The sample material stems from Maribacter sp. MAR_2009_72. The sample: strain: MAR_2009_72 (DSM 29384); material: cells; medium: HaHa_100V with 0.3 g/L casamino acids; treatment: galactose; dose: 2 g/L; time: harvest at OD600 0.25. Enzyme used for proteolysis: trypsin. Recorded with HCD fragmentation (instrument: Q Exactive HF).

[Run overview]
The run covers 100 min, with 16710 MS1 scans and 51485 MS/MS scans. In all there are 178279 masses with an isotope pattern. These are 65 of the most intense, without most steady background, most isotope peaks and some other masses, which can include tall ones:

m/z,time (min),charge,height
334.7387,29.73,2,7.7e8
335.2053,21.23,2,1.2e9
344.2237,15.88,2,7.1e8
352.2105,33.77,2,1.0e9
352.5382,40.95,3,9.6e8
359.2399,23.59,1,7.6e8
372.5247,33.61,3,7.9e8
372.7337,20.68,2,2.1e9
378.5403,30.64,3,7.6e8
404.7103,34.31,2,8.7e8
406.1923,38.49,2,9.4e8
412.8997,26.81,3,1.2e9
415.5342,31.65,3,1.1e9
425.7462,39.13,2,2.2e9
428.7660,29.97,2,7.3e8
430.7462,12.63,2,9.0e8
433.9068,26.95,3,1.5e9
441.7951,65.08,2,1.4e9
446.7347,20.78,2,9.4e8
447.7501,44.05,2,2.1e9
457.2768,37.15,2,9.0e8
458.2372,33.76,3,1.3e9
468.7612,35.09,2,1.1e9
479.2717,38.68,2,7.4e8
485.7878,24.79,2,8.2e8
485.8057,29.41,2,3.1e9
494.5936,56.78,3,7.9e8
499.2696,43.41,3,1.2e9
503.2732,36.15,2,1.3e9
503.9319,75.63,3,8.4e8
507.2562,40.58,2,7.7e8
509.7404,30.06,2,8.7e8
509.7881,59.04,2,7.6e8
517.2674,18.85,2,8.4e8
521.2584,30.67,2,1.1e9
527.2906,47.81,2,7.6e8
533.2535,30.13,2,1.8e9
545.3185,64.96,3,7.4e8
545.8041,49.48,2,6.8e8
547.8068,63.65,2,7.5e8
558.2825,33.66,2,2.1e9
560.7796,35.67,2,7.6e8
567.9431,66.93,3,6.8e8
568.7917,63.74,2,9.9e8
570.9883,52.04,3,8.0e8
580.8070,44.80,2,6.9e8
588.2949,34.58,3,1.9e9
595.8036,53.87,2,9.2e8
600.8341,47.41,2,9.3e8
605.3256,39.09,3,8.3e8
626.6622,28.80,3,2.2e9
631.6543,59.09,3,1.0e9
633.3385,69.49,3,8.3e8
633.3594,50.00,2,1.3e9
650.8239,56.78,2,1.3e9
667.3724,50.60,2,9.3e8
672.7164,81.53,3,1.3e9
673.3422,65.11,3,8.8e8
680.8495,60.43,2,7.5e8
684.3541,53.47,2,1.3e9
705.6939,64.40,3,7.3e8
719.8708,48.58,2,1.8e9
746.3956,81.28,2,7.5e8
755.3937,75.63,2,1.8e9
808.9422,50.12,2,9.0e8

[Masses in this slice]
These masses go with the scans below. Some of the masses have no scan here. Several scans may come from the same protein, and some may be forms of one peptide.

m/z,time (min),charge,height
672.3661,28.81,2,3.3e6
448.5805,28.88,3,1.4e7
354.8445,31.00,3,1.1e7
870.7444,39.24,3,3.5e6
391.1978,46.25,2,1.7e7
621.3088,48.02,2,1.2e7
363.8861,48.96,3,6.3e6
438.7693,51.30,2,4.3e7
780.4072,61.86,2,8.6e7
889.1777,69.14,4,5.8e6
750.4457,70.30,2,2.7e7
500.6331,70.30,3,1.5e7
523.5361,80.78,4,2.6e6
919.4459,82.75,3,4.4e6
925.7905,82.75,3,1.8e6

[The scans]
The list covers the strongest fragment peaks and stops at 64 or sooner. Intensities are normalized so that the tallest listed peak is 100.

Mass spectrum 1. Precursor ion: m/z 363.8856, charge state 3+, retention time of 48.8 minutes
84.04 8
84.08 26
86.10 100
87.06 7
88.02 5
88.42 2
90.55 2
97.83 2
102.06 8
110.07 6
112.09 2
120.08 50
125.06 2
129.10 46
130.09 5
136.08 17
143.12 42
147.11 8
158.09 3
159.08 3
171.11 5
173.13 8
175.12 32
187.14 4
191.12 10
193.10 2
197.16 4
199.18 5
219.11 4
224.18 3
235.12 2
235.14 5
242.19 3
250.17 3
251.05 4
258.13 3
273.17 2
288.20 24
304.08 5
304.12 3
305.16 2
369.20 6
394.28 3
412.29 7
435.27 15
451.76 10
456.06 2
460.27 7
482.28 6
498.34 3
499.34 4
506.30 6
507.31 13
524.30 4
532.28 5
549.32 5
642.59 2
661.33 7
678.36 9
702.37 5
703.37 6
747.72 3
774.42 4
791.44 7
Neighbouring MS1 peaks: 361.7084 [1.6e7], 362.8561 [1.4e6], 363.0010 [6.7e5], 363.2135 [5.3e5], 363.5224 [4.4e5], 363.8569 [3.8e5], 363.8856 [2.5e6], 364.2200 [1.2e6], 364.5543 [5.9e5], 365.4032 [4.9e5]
Interpreted peaks: 175.12 y1, 288.20 y2, 435.27 y3, 549.32 y4, 678.36 y5, 791.44 y6, 460.27 y7++, 171.11 b2, 412.29 b4, 158.09 y1-NH3, 532.28 y4-NH3, 661.33 y5-NH3, 774.42 y6-NH3, 451.76 y7-NH3++, 394.28 b4-H2O, 143.12 a2, 242.19 internal LK, 84.04 imm. E-H2O, 84.08 imm. K-NH3, 86.10 imm. L/I, 87.06 imm. N, 102.06 imm. E, 112.09 imm. R-NH3, 120.08 imm. F
Proposed sequence: GLKIENFLR (0.99)

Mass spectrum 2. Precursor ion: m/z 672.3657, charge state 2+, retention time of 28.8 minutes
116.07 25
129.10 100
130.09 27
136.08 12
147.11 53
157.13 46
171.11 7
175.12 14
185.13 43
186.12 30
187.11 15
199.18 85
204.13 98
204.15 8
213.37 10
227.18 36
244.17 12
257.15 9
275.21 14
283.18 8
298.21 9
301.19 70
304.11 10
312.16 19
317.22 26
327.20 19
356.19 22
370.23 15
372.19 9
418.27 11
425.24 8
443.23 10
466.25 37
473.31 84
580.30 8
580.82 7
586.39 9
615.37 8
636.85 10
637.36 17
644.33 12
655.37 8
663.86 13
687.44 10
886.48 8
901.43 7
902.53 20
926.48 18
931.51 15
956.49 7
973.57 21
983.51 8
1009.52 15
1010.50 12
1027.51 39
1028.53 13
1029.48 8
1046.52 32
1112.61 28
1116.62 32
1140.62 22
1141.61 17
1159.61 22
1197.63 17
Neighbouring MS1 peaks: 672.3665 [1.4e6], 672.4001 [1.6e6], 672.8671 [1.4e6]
Interpreted peaks: 147.11 y1, 204.13 y2, 317.22 y3, 418.27 y4, 931.51 y8, 466.25 y8++, 1046.52 y9, 1159.61 y10, 580.30 y10++, 636.85 y11++, 185.13 b2, 298.21 b3, 926.48 b8, 1027.51 b9, 1140.62 b10, 1197.63 b11, 129.10 y1-H2O, 130.09 y1-NH3, 186.12 y2-H2O, 187.11 y2-NH3, 644.33 y6-NH3, 1028.53 y9-H2O, 1029.48 y9-NH3, 1141.61 y10-H2O, 1009.52 b9-H2O, 1010.50 b9-NH3, 157.13 a2, 663.86 precursor-NH3++, 171.11 internal IG, 199.18 internal LI-CO, 227.18 internal LI
Proposed sequence: ALIDNRNETIGK (0.99)

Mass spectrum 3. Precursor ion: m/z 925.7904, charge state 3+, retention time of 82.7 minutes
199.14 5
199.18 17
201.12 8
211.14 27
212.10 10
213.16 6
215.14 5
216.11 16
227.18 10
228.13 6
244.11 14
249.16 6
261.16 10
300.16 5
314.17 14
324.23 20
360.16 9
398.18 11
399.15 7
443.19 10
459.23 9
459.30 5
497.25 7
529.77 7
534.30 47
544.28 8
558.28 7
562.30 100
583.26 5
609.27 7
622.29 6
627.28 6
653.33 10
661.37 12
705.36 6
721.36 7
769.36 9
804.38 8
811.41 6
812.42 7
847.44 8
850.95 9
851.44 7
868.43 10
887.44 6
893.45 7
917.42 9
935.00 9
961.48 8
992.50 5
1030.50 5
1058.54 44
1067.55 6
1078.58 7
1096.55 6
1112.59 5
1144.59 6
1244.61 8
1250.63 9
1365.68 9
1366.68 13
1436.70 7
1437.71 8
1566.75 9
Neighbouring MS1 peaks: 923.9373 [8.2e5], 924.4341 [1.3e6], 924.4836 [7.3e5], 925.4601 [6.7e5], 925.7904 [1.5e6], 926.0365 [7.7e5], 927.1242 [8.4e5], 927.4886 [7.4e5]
Interpreted peaks: 261.16 y3, 562.30 y6, 661.37 y7, 847.44 y8, 961.48 y9, 1058.54 y10, 529.77 y10++, 1244.61 y11, 199.14 b2, 314.17 b3, 721.36 b6, 868.43 b7, 360.16 internal DML, 398.18 internal WPN, 459.23 internal VDML, 497.25 internal PNWV
Proposed sequence: VVDMLYFPM(ox)VDTTWPNWVPGFGGK isolated at M+3 (0.90)

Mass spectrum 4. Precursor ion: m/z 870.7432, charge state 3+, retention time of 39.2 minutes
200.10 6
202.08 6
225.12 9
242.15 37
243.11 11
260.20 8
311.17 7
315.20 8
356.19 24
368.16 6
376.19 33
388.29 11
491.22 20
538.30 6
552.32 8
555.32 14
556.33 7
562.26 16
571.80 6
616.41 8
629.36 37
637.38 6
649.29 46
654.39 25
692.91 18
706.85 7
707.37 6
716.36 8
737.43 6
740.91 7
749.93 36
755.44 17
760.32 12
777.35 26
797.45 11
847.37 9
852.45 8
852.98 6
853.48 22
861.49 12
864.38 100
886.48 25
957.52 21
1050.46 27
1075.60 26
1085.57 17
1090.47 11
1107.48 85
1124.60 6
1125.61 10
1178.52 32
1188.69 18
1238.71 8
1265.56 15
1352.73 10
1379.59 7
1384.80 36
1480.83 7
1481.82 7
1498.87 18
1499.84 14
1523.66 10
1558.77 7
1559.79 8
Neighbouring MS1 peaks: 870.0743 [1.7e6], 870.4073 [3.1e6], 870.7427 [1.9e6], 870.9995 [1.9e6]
Interpreted peaks: 376.19 y3, 491.22 y4, 562.26 y5, 649.29 y6, 777.35 y7, 864.38 y8, 1050.46 y9, 1107.48 y10, 1178.52 y11, 1265.56 y12, 1379.59 y13, 1523.66 y15, 555.32 b5, 654.39 b6, 755.44 b7, 886.48 b8, 957.52 b9, 1085.57 b10, 571.80 b11++, 1558.77 b16, 760.32 y7-NH3, 311.17 b3-NH3, 538.30 b5-NH3, 737.43 b7-H2O, 1124.60 b11-H2O, 706.85 b14-H2O++, 200.10 internal AQ, 202.08 internal SN, 243.11 internal QN, 356.19 internal QNI, 1125.61 b11-H2O isotope, 1559.79 b16 isotope
Proposed sequence: KAQNIVTMAQGSNSAGWSQSADSNR isolated at M+2 (0.98)

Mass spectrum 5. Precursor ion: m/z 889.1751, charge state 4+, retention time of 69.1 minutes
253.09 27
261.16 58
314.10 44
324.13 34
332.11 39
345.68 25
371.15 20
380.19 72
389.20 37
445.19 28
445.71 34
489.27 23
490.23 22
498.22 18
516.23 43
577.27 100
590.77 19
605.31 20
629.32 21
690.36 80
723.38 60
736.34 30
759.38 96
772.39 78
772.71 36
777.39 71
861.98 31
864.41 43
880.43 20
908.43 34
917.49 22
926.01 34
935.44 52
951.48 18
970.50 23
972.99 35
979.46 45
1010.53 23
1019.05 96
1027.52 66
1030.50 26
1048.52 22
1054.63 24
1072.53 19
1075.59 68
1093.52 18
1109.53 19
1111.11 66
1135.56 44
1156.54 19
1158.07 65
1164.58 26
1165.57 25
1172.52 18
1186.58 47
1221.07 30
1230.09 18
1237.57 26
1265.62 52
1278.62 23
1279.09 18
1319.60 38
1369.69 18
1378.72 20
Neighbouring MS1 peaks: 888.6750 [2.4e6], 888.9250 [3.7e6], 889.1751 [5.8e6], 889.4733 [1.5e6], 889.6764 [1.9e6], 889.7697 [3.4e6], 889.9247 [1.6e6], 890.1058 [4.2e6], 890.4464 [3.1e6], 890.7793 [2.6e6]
Interpreted peaks: 261.16 y2, 489.27 y4, 772.39 y6, 970.50 y8, 1027.52 y9, 1164.58 y10, 1265.62 y11, 1378.72 y12, 972.99 y17++, 1030.50 y18++, 1109.53 y20++, 1158.07 y21++, 1186.58 y22++, 1230.09 y23++, 253.09 b2, 324.13 b3, 577.27 b6, 690.36 b7, 345.68 b7++, 777.39 b8, 389.20 b8++, 908.43 b9, 979.46 b10, 490.23 b10++, 1093.52 b11, 590.77 b12++, 1237.57 b13, 1221.07 y23-H2O++, 759.38 b8-H2O, 380.19 b8-H2O++, 445.71 b9-H2O++, 880.43 a9
Proposed sequence: HDAPGVLSMANSGPGTN(deam)GSQFFITHGPTPWLDNK isolated at M+2 (0.90)

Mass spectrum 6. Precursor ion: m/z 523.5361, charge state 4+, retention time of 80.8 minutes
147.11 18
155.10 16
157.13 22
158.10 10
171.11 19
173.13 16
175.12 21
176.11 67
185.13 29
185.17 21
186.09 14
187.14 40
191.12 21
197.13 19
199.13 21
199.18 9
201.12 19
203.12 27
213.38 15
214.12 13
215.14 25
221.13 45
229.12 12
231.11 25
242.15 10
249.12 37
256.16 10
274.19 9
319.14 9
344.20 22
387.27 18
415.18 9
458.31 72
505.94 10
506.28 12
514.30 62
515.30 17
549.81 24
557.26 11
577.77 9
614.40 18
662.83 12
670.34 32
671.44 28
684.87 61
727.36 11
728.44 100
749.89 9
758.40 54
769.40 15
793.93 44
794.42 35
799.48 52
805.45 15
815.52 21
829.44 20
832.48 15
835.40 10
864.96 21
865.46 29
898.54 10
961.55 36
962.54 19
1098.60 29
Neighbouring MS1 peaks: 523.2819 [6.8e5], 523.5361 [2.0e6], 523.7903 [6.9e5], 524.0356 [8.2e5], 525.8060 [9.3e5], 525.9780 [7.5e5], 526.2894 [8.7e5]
Interpreted peaks: no ion series assigned
Proposed sequence: unidentified

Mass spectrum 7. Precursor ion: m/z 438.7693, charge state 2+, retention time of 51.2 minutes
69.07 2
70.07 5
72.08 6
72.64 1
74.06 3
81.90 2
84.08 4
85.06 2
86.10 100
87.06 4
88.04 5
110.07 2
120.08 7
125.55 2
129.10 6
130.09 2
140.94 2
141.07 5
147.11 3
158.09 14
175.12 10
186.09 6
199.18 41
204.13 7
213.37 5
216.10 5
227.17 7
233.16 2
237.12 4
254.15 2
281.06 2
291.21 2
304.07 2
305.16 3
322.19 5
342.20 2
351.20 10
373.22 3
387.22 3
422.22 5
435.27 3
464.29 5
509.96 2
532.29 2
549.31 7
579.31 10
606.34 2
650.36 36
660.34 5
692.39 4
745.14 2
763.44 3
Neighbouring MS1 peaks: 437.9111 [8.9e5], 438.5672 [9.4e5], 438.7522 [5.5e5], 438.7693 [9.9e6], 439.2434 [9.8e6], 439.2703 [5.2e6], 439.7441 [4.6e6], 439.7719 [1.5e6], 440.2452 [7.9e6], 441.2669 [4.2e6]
Interpreted peaks: 175.12 y1, 322.19 y2, 435.27 y3, 549.31 y4, 650.36 y5, 763.44 y6, 227.17 b2, 158.09 y1-NH3, 305.16 y2-NH3, 532.29 y4-NH3, 373.22 y6-H2O++, 199.18 a2, 216.10 internal TN, 74.06 imm. T, 86.10 imm. L/I, 87.06 imm. N, 120.08 imm. F
Proposed sequence: LLTNIFR (0.99)
Likely co-fragmented peptide: NAIDIFGK, charge 2, m/z 439.24; its peaks: 147.11 y1, 186.09 b2, 204.13 y2, 351.20 y3, 464.29 y4, 579.31 y5, 692.39 y6

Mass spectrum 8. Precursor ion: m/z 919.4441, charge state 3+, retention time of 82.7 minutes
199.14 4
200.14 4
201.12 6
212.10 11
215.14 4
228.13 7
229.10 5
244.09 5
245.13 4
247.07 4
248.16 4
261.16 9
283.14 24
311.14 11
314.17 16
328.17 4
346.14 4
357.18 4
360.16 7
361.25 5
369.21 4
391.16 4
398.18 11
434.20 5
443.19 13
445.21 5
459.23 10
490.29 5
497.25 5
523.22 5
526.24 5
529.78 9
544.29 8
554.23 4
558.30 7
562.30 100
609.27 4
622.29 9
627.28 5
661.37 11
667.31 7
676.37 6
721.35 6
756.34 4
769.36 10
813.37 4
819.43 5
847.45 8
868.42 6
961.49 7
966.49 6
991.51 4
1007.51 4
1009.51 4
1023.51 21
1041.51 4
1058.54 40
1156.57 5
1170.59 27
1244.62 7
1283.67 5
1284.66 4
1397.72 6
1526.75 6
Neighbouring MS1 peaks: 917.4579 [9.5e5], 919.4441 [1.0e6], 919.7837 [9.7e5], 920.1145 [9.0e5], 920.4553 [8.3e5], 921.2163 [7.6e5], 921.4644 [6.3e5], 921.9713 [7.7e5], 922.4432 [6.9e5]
Interpreted peaks: 261.16 y3, 562.30 y6, 661.37 y7, 847.45 y8, 961.49 y9, 1058.54 y10, 529.78 y10++, 1244.62 y11, 1156.57 y20++, 199.14 b2, 314.17 b3, 445.21 b4, 558.30 b5, 1041.51 y10-NH3, 212.10 internal PN, 229.10 internal PM, 245.13 internal ML, 247.07 internal DM, 283.14 internal YF-CO, 311.14 internal YF, 328.17 internal PMV, 346.14 internal VDM, 360.16 internal DML, 398.18 internal WPN, 443.19 internal PMVD, 459.23 internal VDML, 497.25 internal PNWV
Proposed sequence: VVDMLYFPMVDTTWPNWVPGFGGK (0.99)

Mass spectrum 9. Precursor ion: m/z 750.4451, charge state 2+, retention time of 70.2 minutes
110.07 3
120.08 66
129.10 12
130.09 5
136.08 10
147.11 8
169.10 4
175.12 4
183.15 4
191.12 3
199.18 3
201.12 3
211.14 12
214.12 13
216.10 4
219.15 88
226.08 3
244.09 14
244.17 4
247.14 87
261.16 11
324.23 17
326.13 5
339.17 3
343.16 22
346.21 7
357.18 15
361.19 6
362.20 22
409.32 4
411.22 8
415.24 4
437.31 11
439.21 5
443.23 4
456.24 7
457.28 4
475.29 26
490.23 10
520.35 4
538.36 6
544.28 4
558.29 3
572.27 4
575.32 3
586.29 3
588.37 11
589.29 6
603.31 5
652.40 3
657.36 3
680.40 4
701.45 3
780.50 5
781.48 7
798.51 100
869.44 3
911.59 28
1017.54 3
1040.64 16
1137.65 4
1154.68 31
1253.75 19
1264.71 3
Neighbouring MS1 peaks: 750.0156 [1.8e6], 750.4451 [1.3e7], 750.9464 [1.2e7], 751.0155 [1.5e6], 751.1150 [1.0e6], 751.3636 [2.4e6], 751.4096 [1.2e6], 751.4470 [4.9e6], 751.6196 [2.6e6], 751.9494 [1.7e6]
Interpreted peaks: 147.11 y1, 261.16 y2, 362.20 y3, 475.29 y4, 588.37 y5, 701.45 y6, 798.51 y7, 911.59 y8, 1040.64 y9, 1154.68 y10, 1253.75 y11, 247.14 b2, 346.21 b3, 589.29 b5, 129.10 y1-H2O, 130.09 y1-NH3, 457.28 y4-H2O, 780.50 y7-H2O, 781.48 y7-NH3, 1137.65 y10-NH3, 443.23 b4-NH3, 572.27 b5-NH3, 219.15 a2, 183.15 internal LP-CO, 211.14 internal LP, 214.12 internal VN, 216.10 internal TN, 226.08 internal NE-H2O, 244.09 internal NE, 324.23 internal LPL, 339.17 internal NEL-H2O, 343.16 internal VNE, 357.18 internal NEL, 361.19 internal FVN, 437.31 internal LPLI, 456.24 internal VNEL, 490.23 internal FVNE, 538.36 internal PLILT, 652.40 internal PLILTN, 120.08 imm. F
Proposed sequence: VFVNELPLILTNK (0.99)

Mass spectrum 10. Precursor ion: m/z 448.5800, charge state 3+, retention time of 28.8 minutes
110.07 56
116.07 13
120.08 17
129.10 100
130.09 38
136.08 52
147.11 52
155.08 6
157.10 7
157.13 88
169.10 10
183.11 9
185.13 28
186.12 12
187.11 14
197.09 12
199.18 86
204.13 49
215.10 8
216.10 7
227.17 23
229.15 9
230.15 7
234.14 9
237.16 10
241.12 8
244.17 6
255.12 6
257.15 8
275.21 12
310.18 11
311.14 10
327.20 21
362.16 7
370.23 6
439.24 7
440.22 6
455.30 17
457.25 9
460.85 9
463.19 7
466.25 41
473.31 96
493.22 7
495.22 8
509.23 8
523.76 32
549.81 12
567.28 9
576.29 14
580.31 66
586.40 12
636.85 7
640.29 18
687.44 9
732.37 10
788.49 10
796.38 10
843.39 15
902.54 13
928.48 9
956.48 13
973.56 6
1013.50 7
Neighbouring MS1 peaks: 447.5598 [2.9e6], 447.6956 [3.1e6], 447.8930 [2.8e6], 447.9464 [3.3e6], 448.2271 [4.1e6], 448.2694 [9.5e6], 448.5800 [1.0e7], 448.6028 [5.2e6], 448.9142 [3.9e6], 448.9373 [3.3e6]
Same neutral mass as scan 2, in a different charge state and at about the same time. The peaks in common include that scan's b2, y1, y2, y8++, y10++ and y11++.
Interpreted peaks: 147.11 y1, 204.13 y2, 466.25 y8++, 523.76 y9++, 580.31 y10++, 636.85 y11++, 185.13 b2, 129.10 y1-H2O, 130.09 y1-NH3, 186.12 y2-H2O, 187.11 y2-NH3, 457.25 y8-H2O++, 157.13 a2
Proposed sequence: ALIDNRNETIGK (0.99)

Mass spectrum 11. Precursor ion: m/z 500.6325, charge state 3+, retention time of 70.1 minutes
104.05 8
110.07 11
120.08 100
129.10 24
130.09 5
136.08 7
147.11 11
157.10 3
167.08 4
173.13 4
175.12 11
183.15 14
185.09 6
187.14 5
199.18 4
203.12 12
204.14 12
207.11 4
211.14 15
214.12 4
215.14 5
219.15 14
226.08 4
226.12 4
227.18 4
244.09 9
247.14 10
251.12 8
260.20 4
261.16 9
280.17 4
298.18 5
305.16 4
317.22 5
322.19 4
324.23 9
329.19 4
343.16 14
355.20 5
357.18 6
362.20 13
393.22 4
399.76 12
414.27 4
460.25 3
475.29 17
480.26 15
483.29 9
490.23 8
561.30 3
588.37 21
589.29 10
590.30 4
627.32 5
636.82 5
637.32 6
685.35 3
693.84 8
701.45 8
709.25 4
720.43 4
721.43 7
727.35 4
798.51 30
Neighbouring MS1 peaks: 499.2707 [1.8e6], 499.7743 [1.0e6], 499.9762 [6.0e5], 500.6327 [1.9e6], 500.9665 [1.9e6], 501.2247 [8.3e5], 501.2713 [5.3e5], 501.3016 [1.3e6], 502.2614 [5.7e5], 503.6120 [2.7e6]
The same neutral mass as scan 9, at another charge and at about the same time. The peaks in common include that scan's b2, y1, y2, y3, y4, y5, y6 and y7.
Interpreted peaks: 147.11 y1, 261.16 y2, 362.20 y3, 475.29 y4, 588.37 y5, 701.45 y6, 798.51 y7, 399.76 y7++, 247.14 b2, 460.25 b4, 129.10 y1-H2O, 130.09 y1-NH3, 685.35 b6-NH3, 219.15 a2, 183.15 internal LP-CO, 187.14 internal LT-CO, 199.18 internal LI-CO, 211.14 internal LP, 214.12 internal VN, 215.14 internal LT, 226.08 internal NE-H2O, 227.18 internal LI, 244.09 internal NE, 324.23 internal LPL, 343.16 internal VNE, 357.18 internal NEL, 490.23 internal FVNE, 120.08 imm. F
Proposed sequence: VFVNELPLILTNK (0.99)

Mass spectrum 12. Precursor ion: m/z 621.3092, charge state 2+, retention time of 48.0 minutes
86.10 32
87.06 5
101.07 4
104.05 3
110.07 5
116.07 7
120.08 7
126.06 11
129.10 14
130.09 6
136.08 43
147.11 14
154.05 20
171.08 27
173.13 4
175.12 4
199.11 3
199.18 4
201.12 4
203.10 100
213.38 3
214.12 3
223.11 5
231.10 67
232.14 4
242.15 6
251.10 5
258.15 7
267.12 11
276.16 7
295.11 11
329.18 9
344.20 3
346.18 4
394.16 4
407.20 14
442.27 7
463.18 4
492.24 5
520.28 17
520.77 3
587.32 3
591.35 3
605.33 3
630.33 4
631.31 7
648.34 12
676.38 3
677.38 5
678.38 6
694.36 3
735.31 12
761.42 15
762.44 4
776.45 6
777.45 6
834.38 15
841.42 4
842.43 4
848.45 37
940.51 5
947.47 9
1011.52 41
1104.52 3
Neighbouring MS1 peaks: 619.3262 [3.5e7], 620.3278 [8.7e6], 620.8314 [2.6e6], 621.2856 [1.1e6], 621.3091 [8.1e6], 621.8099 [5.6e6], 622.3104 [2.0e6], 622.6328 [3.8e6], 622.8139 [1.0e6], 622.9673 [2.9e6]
Interpreted peaks: 147.11 y1, 276.16 y2, 407.20 y3, 520.28 y4, 648.34 y5, 761.42 y6, 848.45 y7, 1011.52 y8, 231.10 b2, 394.16 b3, 129.10 y1-H2O, 130.09 y1-NH3, 258.15 y2-H2O, 630.33 y5-H2O, 631.31 y5-NH3, 463.18 b4-H2O, 203.10 a2, 173.13 internal SI-CO, 201.12 internal SI, 223.11 internal YS-CO, 242.15 internal IQ, 251.10 internal YS, 329.18 internal SIQ, 442.27 internal SIQL, 492.24 internal YSIQ, 86.10 imm. L/I, 101.07 imm. Q, 104.05 imm. M, 136.08 imm. Y
Proposed sequence: SE(me)YSIQLMEK (0.90)

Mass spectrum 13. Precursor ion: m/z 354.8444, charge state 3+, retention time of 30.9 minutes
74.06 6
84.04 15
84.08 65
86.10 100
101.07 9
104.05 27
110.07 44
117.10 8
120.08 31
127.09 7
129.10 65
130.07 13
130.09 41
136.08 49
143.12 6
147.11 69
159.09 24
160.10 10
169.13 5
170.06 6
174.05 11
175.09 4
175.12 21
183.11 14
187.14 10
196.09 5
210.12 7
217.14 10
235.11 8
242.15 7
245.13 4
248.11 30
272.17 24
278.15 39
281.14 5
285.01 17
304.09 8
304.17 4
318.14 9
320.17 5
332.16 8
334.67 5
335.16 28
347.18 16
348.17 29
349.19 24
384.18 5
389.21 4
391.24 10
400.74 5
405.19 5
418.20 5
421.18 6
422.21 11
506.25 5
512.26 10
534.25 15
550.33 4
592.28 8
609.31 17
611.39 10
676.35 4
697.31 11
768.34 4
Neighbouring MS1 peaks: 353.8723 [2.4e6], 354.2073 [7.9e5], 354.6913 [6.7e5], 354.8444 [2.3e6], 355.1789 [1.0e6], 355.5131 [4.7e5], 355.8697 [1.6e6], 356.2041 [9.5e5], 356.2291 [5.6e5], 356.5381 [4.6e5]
Interpreted peaks: 147.11 y1, 74.06 y1++, 278.15 y2, 349.19 y3, 512.26 y4, 418.20 y6++, 129.10 y1-H2O, 130.09 y1-NH3, 332.16 y3-NH3, 210.12 b2-H2O, 347.18 b3-H2O, 348.17 b3-NH3, 534.25 b4-NH3, 697.31 b5-NH3, 768.34 b6-NH3, 384.18 b6-H2O++, 101.07 a1, 84.04 imm. Q-NH3, 84.08 imm. K-NH3, 104.05 imm. M, 110.07 imm. H, 136.08 imm. Y, 159.09 imm. W
Proposed sequence: QVHWYAMK (0.95)

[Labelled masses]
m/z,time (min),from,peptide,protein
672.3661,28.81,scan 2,ALIDNRNETIGK,-
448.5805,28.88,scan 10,ALIDNRNETIGK,-
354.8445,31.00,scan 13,QVHWYAMK,NUDIX hydrolase (A0ABU7IX23)
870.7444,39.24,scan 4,KAQNIVTMAQGSNSAGWSQSADSNR isolated at M+2,-
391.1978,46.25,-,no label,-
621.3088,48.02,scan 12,SE(me)YSIQLMEK,-
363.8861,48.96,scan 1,GLKIENFLR,NUDIX hydrolase (A0ABU7IX23)
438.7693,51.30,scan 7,LLTNIFR,-
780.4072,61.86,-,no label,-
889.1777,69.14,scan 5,HDAPGVLSMANSGPGTN(deam)GSQFFITHGPTPWLDNK isolated at M+2,-
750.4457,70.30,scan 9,VFVNELPLILTNK,NUDIX hydrolase (A0ABU7IX23)
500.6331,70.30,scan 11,VFVNELPLILTNK,NUDIX hydrolase (A0ABU7IX23)
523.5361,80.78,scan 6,no label,-
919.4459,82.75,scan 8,VVDMLYFPMVDTTWPNWVPGFGGK,-
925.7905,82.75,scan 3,VVDMLYFPM(ox)VDTTWPNWVPGFGGK isolated at M+3,-

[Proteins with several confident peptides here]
- Scans 1, 9, 11 and 13: 3 peptides of NUDIX hydrolase (V1I91_15680, A0ABU7IX23, Maribacter cobaltidurans). These scans cover residues 4-16, 121-129 and 145-152 of its 196 residues.